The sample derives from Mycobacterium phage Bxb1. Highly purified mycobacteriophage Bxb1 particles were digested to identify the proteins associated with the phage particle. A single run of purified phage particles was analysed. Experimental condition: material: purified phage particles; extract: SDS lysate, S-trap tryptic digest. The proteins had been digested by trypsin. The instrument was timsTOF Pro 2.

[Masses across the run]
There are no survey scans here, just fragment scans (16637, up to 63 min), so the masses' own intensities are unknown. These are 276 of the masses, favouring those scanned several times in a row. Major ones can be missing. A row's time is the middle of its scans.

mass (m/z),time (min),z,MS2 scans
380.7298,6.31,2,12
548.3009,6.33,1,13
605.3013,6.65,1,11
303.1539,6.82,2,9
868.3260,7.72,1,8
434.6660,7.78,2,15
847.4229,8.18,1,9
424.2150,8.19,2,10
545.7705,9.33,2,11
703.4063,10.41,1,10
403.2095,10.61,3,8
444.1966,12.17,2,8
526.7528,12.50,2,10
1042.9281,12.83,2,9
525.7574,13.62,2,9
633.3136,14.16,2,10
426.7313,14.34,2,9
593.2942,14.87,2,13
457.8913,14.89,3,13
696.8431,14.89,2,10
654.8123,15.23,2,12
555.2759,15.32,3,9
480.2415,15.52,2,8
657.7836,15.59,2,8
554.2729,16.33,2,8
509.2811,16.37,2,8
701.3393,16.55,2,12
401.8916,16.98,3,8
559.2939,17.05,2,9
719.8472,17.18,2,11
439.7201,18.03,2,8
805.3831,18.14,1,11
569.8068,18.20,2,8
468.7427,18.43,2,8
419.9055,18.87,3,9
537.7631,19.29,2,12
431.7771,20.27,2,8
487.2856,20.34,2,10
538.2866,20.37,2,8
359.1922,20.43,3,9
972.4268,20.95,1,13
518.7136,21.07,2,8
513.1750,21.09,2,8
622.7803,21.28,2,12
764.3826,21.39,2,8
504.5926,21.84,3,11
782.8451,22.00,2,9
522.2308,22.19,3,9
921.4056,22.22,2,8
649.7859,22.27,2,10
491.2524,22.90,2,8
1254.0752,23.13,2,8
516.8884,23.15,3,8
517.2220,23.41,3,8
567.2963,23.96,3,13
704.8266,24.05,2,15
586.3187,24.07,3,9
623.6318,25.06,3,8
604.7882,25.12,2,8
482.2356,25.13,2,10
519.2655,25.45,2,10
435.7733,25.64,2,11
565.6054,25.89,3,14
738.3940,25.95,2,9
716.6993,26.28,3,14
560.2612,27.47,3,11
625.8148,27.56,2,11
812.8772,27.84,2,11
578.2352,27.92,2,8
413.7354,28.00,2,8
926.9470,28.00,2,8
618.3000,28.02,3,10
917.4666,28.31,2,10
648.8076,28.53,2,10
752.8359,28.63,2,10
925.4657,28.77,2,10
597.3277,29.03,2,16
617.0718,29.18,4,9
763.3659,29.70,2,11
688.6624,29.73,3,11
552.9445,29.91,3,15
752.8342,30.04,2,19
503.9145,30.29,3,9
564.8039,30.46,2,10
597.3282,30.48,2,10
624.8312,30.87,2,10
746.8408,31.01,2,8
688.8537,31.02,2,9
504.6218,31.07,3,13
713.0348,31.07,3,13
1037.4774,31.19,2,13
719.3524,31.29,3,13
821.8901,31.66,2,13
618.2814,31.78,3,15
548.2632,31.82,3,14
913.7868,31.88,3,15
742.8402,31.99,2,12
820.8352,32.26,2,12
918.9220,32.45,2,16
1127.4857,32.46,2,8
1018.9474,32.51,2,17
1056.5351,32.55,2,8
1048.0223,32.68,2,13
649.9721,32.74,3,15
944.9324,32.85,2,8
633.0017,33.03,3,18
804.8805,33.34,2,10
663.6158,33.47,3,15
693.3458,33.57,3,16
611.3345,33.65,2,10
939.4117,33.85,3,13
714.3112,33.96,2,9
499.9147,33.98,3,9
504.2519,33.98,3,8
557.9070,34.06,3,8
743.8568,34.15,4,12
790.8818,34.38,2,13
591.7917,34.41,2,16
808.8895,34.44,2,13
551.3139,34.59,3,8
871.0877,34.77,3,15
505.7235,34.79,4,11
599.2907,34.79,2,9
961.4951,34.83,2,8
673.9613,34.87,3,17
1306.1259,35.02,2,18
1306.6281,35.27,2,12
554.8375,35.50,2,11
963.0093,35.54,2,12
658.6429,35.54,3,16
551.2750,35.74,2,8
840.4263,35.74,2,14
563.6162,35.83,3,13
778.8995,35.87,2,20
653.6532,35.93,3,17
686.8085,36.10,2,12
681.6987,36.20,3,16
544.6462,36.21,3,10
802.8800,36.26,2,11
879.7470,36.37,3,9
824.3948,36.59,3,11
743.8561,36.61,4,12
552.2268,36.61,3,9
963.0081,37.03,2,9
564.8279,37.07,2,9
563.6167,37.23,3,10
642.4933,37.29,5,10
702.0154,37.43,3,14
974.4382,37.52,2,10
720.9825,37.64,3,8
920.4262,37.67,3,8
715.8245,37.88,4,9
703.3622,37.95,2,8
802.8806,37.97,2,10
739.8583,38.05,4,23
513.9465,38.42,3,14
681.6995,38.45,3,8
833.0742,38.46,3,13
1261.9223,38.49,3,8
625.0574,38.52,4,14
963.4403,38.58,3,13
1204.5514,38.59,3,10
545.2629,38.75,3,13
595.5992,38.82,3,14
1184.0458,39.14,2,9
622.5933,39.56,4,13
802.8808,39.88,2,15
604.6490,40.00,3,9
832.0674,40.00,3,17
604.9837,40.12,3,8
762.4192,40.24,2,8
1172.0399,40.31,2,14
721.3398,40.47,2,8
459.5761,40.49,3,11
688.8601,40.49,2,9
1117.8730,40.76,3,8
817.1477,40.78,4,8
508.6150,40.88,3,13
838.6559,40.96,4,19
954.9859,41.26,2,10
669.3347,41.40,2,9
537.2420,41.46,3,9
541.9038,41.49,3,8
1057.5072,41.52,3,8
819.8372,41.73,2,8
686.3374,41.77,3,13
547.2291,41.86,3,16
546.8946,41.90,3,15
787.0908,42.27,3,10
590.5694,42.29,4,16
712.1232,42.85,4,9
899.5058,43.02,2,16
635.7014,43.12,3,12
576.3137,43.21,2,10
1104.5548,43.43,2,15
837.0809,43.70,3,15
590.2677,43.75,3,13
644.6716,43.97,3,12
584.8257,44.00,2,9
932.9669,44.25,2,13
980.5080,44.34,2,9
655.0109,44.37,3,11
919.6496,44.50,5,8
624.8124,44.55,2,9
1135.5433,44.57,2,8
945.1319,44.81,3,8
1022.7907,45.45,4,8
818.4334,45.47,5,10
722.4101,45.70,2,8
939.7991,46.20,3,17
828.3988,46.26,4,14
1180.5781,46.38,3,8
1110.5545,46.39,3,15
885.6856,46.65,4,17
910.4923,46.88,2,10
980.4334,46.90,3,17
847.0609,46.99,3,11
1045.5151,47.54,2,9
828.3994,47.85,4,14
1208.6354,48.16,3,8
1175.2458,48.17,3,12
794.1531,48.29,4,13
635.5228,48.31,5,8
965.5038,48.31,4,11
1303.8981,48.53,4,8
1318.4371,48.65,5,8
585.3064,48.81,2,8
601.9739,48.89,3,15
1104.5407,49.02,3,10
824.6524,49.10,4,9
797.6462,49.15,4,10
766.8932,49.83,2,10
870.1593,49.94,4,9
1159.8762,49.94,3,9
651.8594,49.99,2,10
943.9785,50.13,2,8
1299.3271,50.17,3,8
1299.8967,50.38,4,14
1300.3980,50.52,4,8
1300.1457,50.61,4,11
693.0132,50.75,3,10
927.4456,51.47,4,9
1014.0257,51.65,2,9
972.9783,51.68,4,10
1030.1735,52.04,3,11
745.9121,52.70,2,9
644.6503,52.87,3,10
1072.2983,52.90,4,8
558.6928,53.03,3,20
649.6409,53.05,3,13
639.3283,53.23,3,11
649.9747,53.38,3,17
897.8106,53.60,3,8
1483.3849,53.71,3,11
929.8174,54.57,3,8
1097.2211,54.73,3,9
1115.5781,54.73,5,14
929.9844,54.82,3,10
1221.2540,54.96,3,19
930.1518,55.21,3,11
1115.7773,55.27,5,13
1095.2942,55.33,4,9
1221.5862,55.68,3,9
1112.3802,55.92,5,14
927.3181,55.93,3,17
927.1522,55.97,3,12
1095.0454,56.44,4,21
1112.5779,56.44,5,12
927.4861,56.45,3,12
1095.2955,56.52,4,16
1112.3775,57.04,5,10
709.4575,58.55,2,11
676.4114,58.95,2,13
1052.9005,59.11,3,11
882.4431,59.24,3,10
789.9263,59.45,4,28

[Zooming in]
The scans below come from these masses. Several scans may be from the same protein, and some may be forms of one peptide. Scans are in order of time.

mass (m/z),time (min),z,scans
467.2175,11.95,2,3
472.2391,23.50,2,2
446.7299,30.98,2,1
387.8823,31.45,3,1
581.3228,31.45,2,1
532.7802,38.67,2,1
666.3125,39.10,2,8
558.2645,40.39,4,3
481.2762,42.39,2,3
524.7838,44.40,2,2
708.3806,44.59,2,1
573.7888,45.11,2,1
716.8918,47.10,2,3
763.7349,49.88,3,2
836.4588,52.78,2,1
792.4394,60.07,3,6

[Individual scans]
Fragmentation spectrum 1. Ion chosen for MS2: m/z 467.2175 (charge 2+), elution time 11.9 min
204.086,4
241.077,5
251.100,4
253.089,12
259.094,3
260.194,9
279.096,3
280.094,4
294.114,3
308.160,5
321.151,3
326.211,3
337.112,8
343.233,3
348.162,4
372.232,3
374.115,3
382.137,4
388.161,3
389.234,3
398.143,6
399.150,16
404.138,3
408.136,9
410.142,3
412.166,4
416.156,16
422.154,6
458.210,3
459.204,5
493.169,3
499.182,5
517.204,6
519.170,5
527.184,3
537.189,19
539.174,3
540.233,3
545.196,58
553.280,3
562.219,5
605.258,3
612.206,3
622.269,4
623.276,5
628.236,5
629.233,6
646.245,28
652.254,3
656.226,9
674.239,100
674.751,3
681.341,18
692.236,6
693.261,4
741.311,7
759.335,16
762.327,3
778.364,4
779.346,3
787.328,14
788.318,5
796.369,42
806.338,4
Best hit: HDYEELK
Est. probability: 0.99
Source protein: Minor tail protein (25, Q9B096)
Interpreted peaks:
251.10 → int DY-28
253.09 → b2
259.09 → int EE
260.19 → y2
279.10 → int DY
388.16 → a3
389.23 → y3
398.14 → b3-18
408.14 → int DYE
416.16 → b3
422.15 → int YEE
458.21 → p-18^2+
517.20 → a4
527.18 → b4-18
545.20 → b4
646.25 → a5
656.23 → b5-18
674.24 → b5
681.34 → y5
778.36 → y6-18
779.35 → y6-17
787.33 → b6
796.37 → y6

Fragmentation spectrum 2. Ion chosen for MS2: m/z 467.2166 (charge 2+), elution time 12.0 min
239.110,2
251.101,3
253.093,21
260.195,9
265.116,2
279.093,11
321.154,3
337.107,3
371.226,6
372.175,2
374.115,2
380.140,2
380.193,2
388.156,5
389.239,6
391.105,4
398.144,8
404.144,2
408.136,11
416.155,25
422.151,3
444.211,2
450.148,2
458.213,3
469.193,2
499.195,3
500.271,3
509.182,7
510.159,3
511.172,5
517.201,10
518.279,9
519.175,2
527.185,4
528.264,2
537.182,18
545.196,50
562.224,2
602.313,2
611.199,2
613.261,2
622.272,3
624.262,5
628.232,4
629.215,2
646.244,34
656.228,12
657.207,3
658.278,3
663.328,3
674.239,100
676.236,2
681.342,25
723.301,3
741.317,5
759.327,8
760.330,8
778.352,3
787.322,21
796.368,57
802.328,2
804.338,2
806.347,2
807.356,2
The same precursor as scan 1 and at about the same time. The peaks in common include that scan's b3, b4, b5, b6, y2, y3, y5 and y6.
Best hit: HDYEELK
Est. probability: 0.99
Source protein: Minor tail protein (25, Q9B096)
Interpreted peaks:
253.09 → b2
260.20 → y2
371.23 → y3-18
372.18 → int EEL
388.16 → a3
389.24 → y3
398.14 → b3-18
404.14 → int YEE-18
408.14 → int DYE
416.16 → b3
422.15 → int YEE
458.21 → p-18^2+
500.27 → y4-18
517.20 → a4
518.28 → y4
527.19 → b4-18
537.18 → int DYEE
545.20 → b4
646.24 → a5
656.23 → b5-18
663.33 → y5-18
674.24 → b5
681.34 → y5
759.33 → a6
778.35 → y6-18
787.32 → b6
796.37 → y6

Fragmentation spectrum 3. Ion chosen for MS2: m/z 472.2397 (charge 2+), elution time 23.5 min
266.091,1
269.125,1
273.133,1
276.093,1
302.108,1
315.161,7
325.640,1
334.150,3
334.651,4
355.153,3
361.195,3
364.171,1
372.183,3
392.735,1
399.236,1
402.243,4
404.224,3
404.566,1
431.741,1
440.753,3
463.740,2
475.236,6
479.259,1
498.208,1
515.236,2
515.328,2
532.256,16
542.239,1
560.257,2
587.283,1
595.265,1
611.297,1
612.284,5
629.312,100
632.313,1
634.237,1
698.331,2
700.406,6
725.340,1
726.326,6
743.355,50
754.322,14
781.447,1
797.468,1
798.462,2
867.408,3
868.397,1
Best hit: SLNPGNWR
Est. probability: 0.99
Source protein: Minor tail protein (25, Q9B096)
Interpreted peaks:
315.16 → b3
361.20 → y2
372.18 → y6^2+
475.24 → y3
515.24 → y4-17
532.26 → y4
612.28 → y5-17
629.31 → y5
726.33 → y6-17
743.36 → y6

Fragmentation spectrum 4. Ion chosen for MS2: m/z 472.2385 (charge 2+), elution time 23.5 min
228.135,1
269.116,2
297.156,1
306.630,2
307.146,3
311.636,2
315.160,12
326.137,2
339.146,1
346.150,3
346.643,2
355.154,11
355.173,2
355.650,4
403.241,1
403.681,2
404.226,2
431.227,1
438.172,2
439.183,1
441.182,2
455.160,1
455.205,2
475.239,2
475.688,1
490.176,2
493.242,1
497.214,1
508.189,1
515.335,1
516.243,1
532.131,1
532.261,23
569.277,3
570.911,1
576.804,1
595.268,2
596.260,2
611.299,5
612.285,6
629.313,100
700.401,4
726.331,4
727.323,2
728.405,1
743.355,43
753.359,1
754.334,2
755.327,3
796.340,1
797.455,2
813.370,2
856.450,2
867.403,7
Same precursor as scan 3 and at about the same time. Shared peaks include that scan's y3, y4, y5 and y6.
Best hit: SLNPGNWR
Est. probability: 0.99
Source protein: Minor tail protein (25, Q9B096)
Interpreted peaks:
228.14 → int LN
297.16 → b3-18
315.16 → y5^2+
455.21 → int PGNW
475.24 → y3
532.26 → y4
612.29 → y5-17
629.31 → y5
726.33 → y6-17
743.36 → y6

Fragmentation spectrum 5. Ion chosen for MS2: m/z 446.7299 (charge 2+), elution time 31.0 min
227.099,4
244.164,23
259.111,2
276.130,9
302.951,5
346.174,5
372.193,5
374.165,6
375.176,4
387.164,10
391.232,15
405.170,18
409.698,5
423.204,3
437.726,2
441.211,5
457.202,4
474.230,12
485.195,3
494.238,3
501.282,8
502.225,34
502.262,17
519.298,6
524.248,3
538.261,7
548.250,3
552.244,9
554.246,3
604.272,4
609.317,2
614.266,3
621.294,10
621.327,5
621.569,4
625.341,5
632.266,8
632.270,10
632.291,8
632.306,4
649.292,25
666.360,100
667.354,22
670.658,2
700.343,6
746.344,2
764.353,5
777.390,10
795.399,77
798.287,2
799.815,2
Best hit: PEFQFPK
Est. probability: 0.99
Source protein: Minor tail protein (25, Q9B096)
Interpreted peaks:
227.10 → b2
244.16 → y2
276.13 → int FQ
346.17 → a3
374.17 → b3
387.16 → int EFQ-18
391.23 → y3
405.17 → int EFQ
437.73 → p-18^2+
474.23 → a4
485.20 → b4-17
502.23 → b4
502.26 → y4-17
552.24 → int EFQF
621.29 → a5
632.27 → b5-17
649.29 → b5
666.36 → y5
746.34 → b6
777.39 → y6-18
795.40 → y6

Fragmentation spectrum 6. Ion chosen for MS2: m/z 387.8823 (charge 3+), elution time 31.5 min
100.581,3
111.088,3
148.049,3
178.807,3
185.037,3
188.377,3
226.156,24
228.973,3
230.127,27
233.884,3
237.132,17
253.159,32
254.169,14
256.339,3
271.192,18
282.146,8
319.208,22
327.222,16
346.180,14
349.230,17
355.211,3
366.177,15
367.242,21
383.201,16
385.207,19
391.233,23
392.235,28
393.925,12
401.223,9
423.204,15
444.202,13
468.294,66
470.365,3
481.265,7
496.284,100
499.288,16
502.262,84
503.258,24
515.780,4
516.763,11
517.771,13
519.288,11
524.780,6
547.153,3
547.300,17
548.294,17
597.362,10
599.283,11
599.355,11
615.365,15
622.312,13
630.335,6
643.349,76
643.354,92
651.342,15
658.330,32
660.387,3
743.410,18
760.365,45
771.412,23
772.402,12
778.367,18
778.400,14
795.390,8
Compared with scan 5, the neutral mass is about 269.18 Da heavier. Recurring here: scan 5's y3 and y6. Shifted by that mass: scan 5's b2 to 496.28 (b4 here), b3 to 643.35 (b5 here), b4 to 771.41 (b6 here).
Best hit: LRPEFQFPK
Est. probability: 0.85
Source protein: Minor tail protein (25, Q9B096)
Interpreted peaks:
226.16 → y2-18
349.23 → b3-18
367.24 → b3
383.20 → int RPE
391.23 → y3
496.28 → b4
502.26 → y4-17
515.78 → y8-18^2+
519.29 → y4
524.78 → y8^2+
643.35 → b5
743.41 → a6
771.41 → b6
778.37 → y6-17
795.39 → y6

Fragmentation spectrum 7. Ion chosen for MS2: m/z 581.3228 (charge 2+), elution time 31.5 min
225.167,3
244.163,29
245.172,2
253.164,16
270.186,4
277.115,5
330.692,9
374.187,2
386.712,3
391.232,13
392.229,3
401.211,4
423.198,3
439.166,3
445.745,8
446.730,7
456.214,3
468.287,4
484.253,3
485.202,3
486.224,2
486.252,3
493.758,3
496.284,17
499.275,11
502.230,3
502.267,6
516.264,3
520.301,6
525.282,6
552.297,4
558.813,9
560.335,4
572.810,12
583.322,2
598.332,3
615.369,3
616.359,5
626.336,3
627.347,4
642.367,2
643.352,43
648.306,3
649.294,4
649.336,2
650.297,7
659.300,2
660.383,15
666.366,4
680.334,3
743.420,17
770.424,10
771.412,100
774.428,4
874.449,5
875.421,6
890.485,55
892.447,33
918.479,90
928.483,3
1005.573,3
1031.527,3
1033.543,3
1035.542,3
The same neutral mass as scan 6, at another charge and at about the same time. Recurring here: scan 6's b4, b5, b6 and y3.
Best hit: LRPEFQFPK
Est. probability: 0.99
Source protein: Minor tail protein (25, Q9B096)
Interpreted peaks:
244.16 → y2
253.16 → b2-17
277.12 → int EF
391.23 → y3
423.20 → int FQF
446.73 → y7^2+
468.29 → a4
496.28 → b4
502.23 → int PEFQ
502.27 → y4-17
516.26 → y8-17^2+
572.81 → p-17^2+
643.35 → b5
649.29 → int PEFQF
649.34 → y5-17
666.37 → y5
743.42 → a6
771.41 → b6
874.45 → y7-18
875.42 → y7-17
890.49 → a7
892.45 → y7
918.48 → b7
1031.53 → y8-17

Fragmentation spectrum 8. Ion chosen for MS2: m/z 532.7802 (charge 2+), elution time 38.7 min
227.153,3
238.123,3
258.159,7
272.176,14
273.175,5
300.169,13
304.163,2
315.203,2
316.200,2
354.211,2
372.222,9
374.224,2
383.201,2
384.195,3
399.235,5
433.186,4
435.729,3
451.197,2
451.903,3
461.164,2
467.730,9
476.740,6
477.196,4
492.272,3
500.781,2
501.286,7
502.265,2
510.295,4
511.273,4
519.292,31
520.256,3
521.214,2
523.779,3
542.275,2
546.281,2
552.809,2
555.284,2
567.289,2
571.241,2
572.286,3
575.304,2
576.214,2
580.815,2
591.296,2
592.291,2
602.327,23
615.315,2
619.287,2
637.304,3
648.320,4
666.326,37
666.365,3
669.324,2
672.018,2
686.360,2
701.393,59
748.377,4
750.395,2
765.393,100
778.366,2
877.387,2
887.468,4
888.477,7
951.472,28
Best hit: LWVM[Oxidation]FGPAK
Est. probability: 0.99
Source protein: Minor tail protein (25, Q9B096)
Interpreted peaks:
272.18 → a2
300.17 → b2
315.20 → y3
354.21 → y4-18
372.22 → y4
383.20 → y7^2+
399.24 → b3
433.19 → int WVM[Oxidation]
451.20 → int VM[Oxidation]FG
467.73 → y8-17^2+
500.78 → p-64^2+
502.27 → y5-17
519.29 → y5
523.78 → p-18^2+
602.33 → y6-64
666.33 → y6
686.36 → b6-64
701.39 → y7-64
765.39 → y7
951.47 → y8

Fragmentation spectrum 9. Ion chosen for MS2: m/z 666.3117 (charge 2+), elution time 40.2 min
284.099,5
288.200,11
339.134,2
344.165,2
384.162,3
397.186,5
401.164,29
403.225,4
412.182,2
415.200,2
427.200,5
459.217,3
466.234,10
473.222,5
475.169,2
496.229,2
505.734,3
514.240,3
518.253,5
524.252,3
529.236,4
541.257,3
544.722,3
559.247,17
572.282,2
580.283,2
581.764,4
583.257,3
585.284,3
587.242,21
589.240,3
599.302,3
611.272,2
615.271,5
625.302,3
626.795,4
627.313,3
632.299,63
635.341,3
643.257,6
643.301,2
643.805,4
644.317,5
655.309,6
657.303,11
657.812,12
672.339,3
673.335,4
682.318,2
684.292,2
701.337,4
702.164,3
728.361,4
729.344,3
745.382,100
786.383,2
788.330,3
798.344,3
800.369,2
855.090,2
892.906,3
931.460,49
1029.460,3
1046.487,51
Best hit: EGDVYM[Oxidation]EVVFK
Est. probability: 0.50
Also possible: EGVDYM[Oxidation]EVVFK [0.10]
Two adjacent residues could be the other way round.
Source protein: Minor tail protein (25, Q9B096), if the peptide is right
Interpreted peaks for the leading candidate:
401.16 → b4
466.23 → y7^2+
657.30 → p-18^2+
657.81 → p-17^2+
931.46 → y7

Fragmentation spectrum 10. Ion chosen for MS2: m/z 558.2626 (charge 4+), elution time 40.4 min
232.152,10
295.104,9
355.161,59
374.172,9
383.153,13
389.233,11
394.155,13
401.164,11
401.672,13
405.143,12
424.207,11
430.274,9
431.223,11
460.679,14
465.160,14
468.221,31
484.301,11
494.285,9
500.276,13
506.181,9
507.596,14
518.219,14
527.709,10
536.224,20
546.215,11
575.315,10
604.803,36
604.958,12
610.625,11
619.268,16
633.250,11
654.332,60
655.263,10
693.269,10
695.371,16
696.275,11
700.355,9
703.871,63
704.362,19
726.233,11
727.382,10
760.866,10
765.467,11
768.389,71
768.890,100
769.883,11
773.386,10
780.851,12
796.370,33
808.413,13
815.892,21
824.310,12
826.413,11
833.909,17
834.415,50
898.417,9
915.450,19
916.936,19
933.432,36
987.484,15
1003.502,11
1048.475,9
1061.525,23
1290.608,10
Best hit: EGDVYMEVVFKHDYEELK
Est. probability: 0.99
Source protein: Minor tail protein (25, Q9B096)
Interpreted peaks:
383.15 → b4-18
389.23 → y3
401.16 → b4
500.28 → y4-18
546.22 → b5-18
604.80 → y9^2+
610.63 → y14^3+
654.33 → y10^2+
703.87 → y11^2+
768.39 → y12^2+
768.89 → y12^2+ isotope
796.37 → y6
824.31 → b7
833.91 → y13^2+
915.45 → y14^2+
933.43 → y7
1061.53 → y8

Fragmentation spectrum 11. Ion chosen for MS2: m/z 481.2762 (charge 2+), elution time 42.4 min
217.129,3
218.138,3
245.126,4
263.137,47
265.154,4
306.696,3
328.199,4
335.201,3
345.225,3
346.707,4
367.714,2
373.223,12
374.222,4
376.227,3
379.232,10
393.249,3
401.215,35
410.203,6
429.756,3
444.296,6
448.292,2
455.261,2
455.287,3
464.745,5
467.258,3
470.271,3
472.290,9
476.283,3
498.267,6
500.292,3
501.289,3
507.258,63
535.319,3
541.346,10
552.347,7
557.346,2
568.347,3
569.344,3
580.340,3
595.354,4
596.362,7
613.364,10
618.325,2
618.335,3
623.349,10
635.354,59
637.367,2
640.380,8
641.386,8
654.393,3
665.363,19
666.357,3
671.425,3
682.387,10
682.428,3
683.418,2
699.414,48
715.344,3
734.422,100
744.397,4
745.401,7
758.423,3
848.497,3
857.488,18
Best hit: NIVKPFPF
Est. probability: 0.99
Source protein: Minor tail protein (25, Q9B096)
Interpreted peaks:
245.13 → y2-18
263.14 → y2
367.71 → y6^2+
373.22 → int KPF
410.20 → y3
470.27 → int KPFP
472.29 → int VKPF
507.26 → y4
535.32 → b5-17
552.35 → b5
618.33 → y5-17
635.35 → y5
671.43 → a6
682.39 → b6-17
699.41 → b6
734.42 → y6

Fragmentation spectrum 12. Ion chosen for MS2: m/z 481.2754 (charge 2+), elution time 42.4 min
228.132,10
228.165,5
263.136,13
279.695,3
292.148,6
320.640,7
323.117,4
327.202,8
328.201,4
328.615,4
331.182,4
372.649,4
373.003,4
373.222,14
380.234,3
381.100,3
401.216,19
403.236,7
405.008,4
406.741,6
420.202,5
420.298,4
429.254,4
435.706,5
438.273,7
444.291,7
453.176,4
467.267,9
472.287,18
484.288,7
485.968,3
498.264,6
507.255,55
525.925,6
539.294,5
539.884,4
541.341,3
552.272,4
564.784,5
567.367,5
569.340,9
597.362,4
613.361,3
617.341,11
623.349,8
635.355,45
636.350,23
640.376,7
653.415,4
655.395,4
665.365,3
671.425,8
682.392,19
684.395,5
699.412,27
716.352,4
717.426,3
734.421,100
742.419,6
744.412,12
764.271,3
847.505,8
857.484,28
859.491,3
Same precursor as scan 11 and at about the same time. The peaks in common include scan 11's b6, y2, y4, y5 and y6.
Best hit: NIVKPFPF
Est. probability: 0.98
Source protein: Minor tail protein (25, Q9B096)
Interpreted peaks:
228.13 → b2
263.14 → y2
327.20 → b3
373.22 → int KPF
438.27 → b4-17
472.29 → int VKPF
507.26 → y4
635.36 → y5
682.39 → b6-17
699.41 → b6
734.42 → y6
847.51 → y7

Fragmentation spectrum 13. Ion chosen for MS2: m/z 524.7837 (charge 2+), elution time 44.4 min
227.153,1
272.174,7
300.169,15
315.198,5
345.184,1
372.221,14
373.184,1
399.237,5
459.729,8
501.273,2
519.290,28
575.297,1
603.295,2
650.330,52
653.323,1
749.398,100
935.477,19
Against scan 8, the neutral mass is about 15.99 Da lighter. The peaks in common include that scan's b2, b3, y3, y4 and y5. Shifted by that mass: that scan's y6 to 650.33, y7 to 749.40, y8 to 935.48.
Best hit: LWVMFGPAK
Est. probability: 0.99
Source protein: Minor tail protein (25, Q9B096)
Interpreted peaks:
272.17 → a2
300.17 → b2
315.20 → y3
372.22 → y4
373.18 → int FGPA
399.24 → b3
459.73 → y8-17^2+
519.29 → y5
650.33 → y6
749.40 → y7
935.48 → y8

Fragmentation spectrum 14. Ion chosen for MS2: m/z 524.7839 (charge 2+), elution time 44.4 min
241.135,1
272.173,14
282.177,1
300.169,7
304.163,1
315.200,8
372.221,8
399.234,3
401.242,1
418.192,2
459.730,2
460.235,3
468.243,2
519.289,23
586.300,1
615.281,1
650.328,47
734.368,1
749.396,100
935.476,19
Same precursor as scan 13 and at about the same time. The peaks in common include scan 13's b2, b3, y3, y4, y5, y6, y7 and y8.
Best hit: LWVMFGPAK
Est. probability: 0.99
Source protein: Minor tail protein (25, Q9B096)
Interpreted peaks:
272.17 → a2
300.17 → b2
315.20 → y3
372.22 → y4
399.23 → b3
459.73 → y8-17^2+
460.24 → y8-17^2+ isotope
468.24 → y8^2+
519.29 → y5
650.33 → y6
734.37 → b6
749.40 → y7
935.48 → y8

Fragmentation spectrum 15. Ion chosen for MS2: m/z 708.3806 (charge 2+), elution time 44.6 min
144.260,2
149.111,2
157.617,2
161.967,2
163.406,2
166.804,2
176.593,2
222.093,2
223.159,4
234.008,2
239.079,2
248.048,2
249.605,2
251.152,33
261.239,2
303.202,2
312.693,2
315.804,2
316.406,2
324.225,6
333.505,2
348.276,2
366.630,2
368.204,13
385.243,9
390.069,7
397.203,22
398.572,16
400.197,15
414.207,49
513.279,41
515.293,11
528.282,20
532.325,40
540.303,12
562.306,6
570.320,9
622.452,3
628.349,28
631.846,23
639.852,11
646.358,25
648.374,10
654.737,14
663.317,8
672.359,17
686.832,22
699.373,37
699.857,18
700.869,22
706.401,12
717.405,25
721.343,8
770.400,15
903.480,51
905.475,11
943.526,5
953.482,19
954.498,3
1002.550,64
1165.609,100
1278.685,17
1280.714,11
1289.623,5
Best hit: HIYVWANPFLR
Est. probability: 0.99
Source protein: Minor tail protein (25, Q9B096)
Interpreted peaks:
223.16 → a2
251.15 → b2
414.21 → b3
513.28 → b4
515.29 → y4-17
532.33 → y4
639.85 → y10^2+
646.36 → y5
699.37 → b5
699.86 → p-17^2+
717.41 → y6
770.40 → b6
903.48 → y7
1002.55 → y8
1165.61 → y9
1278.69 → y10

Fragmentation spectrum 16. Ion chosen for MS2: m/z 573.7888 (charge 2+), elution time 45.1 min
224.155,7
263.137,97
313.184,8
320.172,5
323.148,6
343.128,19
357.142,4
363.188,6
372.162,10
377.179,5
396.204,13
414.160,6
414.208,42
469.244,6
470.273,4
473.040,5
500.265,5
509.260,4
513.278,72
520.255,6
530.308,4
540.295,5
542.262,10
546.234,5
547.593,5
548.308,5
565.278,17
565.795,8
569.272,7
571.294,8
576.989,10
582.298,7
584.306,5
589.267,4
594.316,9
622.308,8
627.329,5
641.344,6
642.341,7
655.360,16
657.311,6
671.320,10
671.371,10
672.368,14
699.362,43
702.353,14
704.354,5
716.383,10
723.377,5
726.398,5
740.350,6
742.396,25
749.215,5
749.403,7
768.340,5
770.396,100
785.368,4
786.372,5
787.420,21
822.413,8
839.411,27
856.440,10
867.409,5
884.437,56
Relative to scan 15, the neutral mass is about 269.18 Da lighter. The peaks in common include that scan's b3, b4, b5 and b6. Shifted by that mass: scan 15's y4 to 263.14 (y2 here), y5 to 377.18 (y3 here).
Best hit: HIYVWANPF
Est. probability: 0.98
Source protein: Minor tail protein (25, Q9B096)
Interpreted peaks:
263.14 → y2
372.16 → int WAN
377.18 → y3
396.20 → b3-18
414.21 → b3
513.28 → b4
520.26 → int YVWA
565.28 → p-17^2+
699.36 → b5
742.40 → a6
770.40 → b6
856.44 → a7
867.41 → b7-17
884.44 → b7

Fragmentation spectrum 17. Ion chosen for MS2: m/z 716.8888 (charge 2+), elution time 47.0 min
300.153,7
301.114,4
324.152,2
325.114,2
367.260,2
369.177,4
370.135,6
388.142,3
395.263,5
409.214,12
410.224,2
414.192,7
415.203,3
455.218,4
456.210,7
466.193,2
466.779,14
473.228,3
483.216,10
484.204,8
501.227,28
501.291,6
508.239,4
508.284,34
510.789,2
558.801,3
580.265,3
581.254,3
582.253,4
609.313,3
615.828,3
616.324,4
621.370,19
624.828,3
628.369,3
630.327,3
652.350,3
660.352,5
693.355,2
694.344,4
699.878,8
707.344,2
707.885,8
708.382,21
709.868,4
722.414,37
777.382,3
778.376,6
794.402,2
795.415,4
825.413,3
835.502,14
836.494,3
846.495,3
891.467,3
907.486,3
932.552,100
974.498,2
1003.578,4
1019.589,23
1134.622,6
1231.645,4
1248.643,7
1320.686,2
Best hit: LADNSPLTIVFSR
Est. probability: 0.99
Source protein: Minor tail protein (25, Q9B096)
Interpreted peaks:
300.15 → b3
301.11 → int ADN
388.14 → int ADNS
409.21 → y3
414.19 → b4
466.78 → y8^2+
473.23 → a5
483.22 → b5-18
484.20 → b5-17
501.23 → b5
501.29 → y9-18^2+
508.28 → y4
558.80 → y10-17^2+
580.27 → b6-18
581.25 → b6-17
615.83 → y11-18^2+
616.32 → y11-17^2+
621.37 → y5
624.83 → y11^2+
660.35 → y12^2+
693.36 → b7-18
694.34 → b7-17
707.89 → p-18^2+
708.38 → p-17^2+
722.41 → y6
794.40 → b8-18
835.50 → y7
907.49 → b9-18
932.55 → y8
1019.59 → y9
1231.65 → y11-17
1248.64 → y11

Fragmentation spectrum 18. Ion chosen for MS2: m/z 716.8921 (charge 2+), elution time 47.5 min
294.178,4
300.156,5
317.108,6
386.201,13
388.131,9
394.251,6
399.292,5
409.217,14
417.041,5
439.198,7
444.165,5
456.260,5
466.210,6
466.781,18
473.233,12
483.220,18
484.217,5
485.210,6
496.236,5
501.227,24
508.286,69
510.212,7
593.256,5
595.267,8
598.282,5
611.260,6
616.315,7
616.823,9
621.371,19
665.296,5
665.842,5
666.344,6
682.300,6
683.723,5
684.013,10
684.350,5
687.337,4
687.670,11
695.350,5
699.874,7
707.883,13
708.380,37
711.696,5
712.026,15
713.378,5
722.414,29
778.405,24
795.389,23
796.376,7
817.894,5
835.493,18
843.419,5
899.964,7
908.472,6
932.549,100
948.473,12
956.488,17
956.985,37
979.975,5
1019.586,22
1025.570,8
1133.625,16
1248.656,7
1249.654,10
Same precursor as scan 17 and at about the same time. Recurring here: scan 17's y4, y5, y6, y7, y8, y8^2+, y9 and y11.
Best hit: LADNSPLTIVFSR
Est. probability: 0.99
Source protein: Minor tail protein (25, Q9B096)
Interpreted peaks:
300.16 → b3
317.11 → int DNS
409.22 → y3
466.78 → y8^2+
473.23 → a5
483.22 → b5-18
501.23 → b5
508.29 → y4
598.28 → b6
616.32 → y11-17^2+
621.37 → y5
707.88 → p-18^2+
708.38 → p-17^2+
722.41 → y6
795.39 → b8-17
835.49 → y7
908.47 → b9-17
932.55 → y8
1019.59 → y9
1133.63 → y10
1248.66 → y11
1249.65 → y11 isotope

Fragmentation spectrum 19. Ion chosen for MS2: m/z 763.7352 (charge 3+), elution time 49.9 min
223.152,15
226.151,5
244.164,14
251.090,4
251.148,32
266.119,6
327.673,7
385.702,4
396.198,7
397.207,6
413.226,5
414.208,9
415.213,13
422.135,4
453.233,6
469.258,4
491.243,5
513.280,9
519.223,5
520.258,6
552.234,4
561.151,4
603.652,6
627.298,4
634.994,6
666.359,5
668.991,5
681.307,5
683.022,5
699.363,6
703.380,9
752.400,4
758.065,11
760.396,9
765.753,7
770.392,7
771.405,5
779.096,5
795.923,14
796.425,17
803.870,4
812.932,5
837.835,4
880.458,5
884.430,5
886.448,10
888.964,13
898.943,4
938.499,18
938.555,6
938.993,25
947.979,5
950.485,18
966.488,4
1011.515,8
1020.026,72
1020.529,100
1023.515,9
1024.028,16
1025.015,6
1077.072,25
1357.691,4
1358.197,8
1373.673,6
Compared with scan 15, the neutral mass is about 873.44 Da heavier. Shared peaks include scan 15's b2, b3, b4, b5 and b6.
Best hit: HIYVWANPFLRPEFQFPK
Est. probability: 0.99
Source protein: Minor tail protein (25, Q9B096)
Interpreted peaks:
223.15 → a2
244.16 → y2
251.15 → b2
385.70 → b6^2+
396.20 → b3-18
414.21 → b3
491.24 → b8^2+
513.28 → b4
666.36 → y5
699.36 → b5
703.38 → y11^2+
752.40 → b6-18
758.07 → p-17^3+
760.40 → y12^2+
770.39 → b6
795.92 → y13^2+
796.43 → y13^2+ isotope
880.46 → y14-17^2+
884.43 → b7
888.96 → y14^2+
938.50 → y15^2+
938.99 → y15^2+ isotope
1011.52 → y16-17^2+
1020.03 → y16^2+
1020.53 → y16^2+ isotope
1023.52 → b16^2+

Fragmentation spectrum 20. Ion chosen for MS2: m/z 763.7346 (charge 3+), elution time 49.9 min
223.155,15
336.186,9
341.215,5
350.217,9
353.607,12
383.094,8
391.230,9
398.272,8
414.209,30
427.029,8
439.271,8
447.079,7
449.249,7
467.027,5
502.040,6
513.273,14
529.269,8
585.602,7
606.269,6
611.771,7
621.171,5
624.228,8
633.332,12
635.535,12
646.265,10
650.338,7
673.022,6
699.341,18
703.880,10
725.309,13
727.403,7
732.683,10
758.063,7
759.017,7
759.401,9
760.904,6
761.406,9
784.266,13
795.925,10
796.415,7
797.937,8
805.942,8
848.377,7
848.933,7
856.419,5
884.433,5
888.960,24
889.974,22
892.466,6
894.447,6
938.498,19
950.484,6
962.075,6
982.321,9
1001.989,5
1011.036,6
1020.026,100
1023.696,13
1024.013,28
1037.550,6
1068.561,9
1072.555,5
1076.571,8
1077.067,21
Same precursor as scan 19 and at about the same time. The peaks in common include that scan's b3, b4, b7, y13^2+, y14^2+, y15^2+ and y16^2+.
Best hit: HIYVWANPFLRPEFQFPK
Est. probability: 0.90
Source protein: Minor tail protein (25, Q9B096)
Interpreted peaks:
223.16 → a2
391.23 → y3
414.21 → b3
513.27 → b4
758.06 → p-17^3+
795.93 → y13^2+
884.43 → b7
888.96 → y14^2+
892.47 → y7
938.50 → y15^2+
1011.04 → y16-18^2+
1020.03 → y16^2+
1076.57 → y17^2+

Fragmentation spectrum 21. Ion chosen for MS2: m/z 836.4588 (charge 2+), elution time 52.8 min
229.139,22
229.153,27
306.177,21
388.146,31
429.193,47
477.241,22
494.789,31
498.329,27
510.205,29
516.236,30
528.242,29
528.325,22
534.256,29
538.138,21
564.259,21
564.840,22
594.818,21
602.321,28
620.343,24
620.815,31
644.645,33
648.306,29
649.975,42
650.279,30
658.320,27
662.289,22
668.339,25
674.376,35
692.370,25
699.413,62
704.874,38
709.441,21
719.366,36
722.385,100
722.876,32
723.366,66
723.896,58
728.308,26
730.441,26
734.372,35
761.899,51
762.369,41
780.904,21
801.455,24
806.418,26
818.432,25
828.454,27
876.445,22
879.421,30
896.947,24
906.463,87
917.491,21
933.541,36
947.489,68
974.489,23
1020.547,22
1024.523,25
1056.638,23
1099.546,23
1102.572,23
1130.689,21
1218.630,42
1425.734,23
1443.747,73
Best hit: NIVKPFPFLADNSPL
Est. probability: 0.45
Source protein: Minor tail protein (25, Q9B096), if the peptide is right
Interpreted peaks:
229.15 → y2
699.41 → b6
722.39 → b13^2+
761.90 → b14-18^2+
876.45 → y8
1056.64 → b9
1102.57 → y10-18
1425.73 → b13-18
1443.75 → b13

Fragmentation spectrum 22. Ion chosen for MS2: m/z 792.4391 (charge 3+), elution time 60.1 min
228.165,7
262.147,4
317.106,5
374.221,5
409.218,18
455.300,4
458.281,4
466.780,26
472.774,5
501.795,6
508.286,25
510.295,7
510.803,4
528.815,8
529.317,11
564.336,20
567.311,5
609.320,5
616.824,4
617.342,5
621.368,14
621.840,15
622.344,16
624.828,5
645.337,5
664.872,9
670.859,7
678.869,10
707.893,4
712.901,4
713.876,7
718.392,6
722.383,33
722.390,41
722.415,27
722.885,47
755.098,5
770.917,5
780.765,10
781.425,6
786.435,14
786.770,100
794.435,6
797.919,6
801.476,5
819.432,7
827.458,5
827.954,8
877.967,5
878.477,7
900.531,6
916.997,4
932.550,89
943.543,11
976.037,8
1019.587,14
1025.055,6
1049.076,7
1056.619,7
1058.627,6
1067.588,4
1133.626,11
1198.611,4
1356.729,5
Against scan 18, this peptide measures about 942.53 Da heavier. Shared peaks include that scan's y3, y4, y5, y6, y8, y8^2+, y9 and y10.
Best hit: NIVKPFPFLADNSPLTIVFSR
Est. probability: 0.99
Source protein: Minor tail protein (25, Q9B096)
Interpreted peaks:
262.15 → y2
317.11 → int DNS
409.22 → y3
455.30 → b4
466.78 → y8^2+
508.29 → y4
510.30 → y9^2+
528.82 → b9^2+
564.34 → b10^2+
567.31 → y10^2+
621.37 → y5
621.84 → b11^2+
622.34 → b11^2+ isotope
624.83 → y11^2+
678.87 → b12^2+
707.89 → y13-18^2+
713.88 → b13-17^2+
722.38 → b13^2+
722.42 → y6
722.89 → b13^2+ isotope
770.92 → b14^2+
781.43 → y14-18^2+
786.44 → p-18^3+
786.77 → p-17^3+
827.46 → b15^2+
827.95 → b15^2+ isotope
877.97 → b16^2+
878.48 → b16^2+ isotope
932.55 → y8
943.54 → b8
1019.59 → y9
1025.06 → y18^2+
1049.08 → b19-17^2+
1056.62 → b9
1133.63 → y10
1356.73 → b12

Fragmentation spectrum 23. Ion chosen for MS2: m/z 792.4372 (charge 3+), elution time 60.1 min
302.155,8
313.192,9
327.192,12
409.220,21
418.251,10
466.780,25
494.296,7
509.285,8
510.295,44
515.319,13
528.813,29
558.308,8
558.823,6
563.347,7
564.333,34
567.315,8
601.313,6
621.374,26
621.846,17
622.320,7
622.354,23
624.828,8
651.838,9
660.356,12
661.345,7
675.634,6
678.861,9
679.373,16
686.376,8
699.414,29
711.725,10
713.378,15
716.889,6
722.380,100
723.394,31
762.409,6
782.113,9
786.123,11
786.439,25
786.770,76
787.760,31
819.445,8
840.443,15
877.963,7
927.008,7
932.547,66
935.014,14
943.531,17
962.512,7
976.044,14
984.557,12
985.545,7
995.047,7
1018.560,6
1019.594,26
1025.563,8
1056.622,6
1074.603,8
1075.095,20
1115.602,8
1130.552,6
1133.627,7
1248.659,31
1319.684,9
Same precursor as scan 22 and at about the same time. Shared peaks include that scan's y5, y8, y8^2+, y9, y9^2+, y10, y10^2+ and y11^2+.
Best hit: NIVKPFPFLADNSPLTIVFSR
Est. probability: 0.99
Source protein: Minor tail protein (25, Q9B096)
Interpreted peaks:
409.22 → y3
418.25 → y7^2+
466.78 → y8^2+
510.30 → y9^2+
528.81 → b9^2+
558.31 → y10-18^2+
564.33 → b10^2+
567.32 → y10^2+
621.37 → y5
621.85 → b11^2+
624.83 → y11^2+
651.84 → y12-17^2+
660.36 → y12^2+
678.86 → b12^2+
699.41 → b6
713.38 → b13-18^2+
716.89 → y13^2+
722.38 → b13^2+
762.41 → b14-17^2+
786.44 → p-18^3+
786.77 → p-17^3+
877.96 → b16^2+
932.55 → y8
943.53 → b8
1019.59 → y9
1056.62 → b9
1074.60 → y19^2+
1115.60 → y10-18
1133.63 → y10
1248.66 → y11
1319.68 → y12

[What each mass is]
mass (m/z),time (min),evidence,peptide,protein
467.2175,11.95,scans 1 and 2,HDYEELK,Minor tail protein (Q9B096)
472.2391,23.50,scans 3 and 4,SLNPGNWR,Minor tail protein (Q9B096)
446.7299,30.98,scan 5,PEFQFPK,Minor tail protein (Q9B096)
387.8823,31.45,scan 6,LRPEFQFPK,Minor tail protein (Q9B096)
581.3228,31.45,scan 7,LRPEFQFPK,Minor tail protein (Q9B096)
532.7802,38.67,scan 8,LWVM[Oxidation]FGPAK,Minor tail protein (Q9B096)
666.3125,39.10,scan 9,EGDVYM[Oxidation]EVVFK (uncertain),"Minor tail protein (Q9B096), if the peptide is right"
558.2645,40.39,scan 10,EGDVYMEVVFKHDYEELK,Minor tail protein (Q9B096)
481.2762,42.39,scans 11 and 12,NIVKPFPF,Minor tail protein (Q9B096)
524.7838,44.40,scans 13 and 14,LWVMFGPAK,Minor tail protein (Q9B096)
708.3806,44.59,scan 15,HIYVWANPFLR,Minor tail protein (Q9B096)
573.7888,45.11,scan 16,HIYVWANPF,Minor tail protein (Q9B096)
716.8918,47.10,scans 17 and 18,LADNSPLTIVFSR,Minor tail protein (Q9B096)
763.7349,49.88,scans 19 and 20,HIYVWANPFLRPEFQFPK,Minor tail protein (Q9B096)
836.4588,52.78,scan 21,NIVKPFPFLADNSPL (only a guess),"Minor tail protein (Q9B096), if the peptide is right"
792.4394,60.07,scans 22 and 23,NIVKPFPFLADNSPLTIVFSR,Minor tail protein (Q9B096)

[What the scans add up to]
- Scans 1, 2, 3, 4, 5, 6, 7, 8, 10, 11, 12, 13, 14, 15, 16, 17, 18, 19, 20, 22 and 23: 12 peptides of Minor tail protein (25, Q9B096). These scans cover residues 119-163 and 198-226 of its 600 residues. Scans 9 and 21 may belong here too.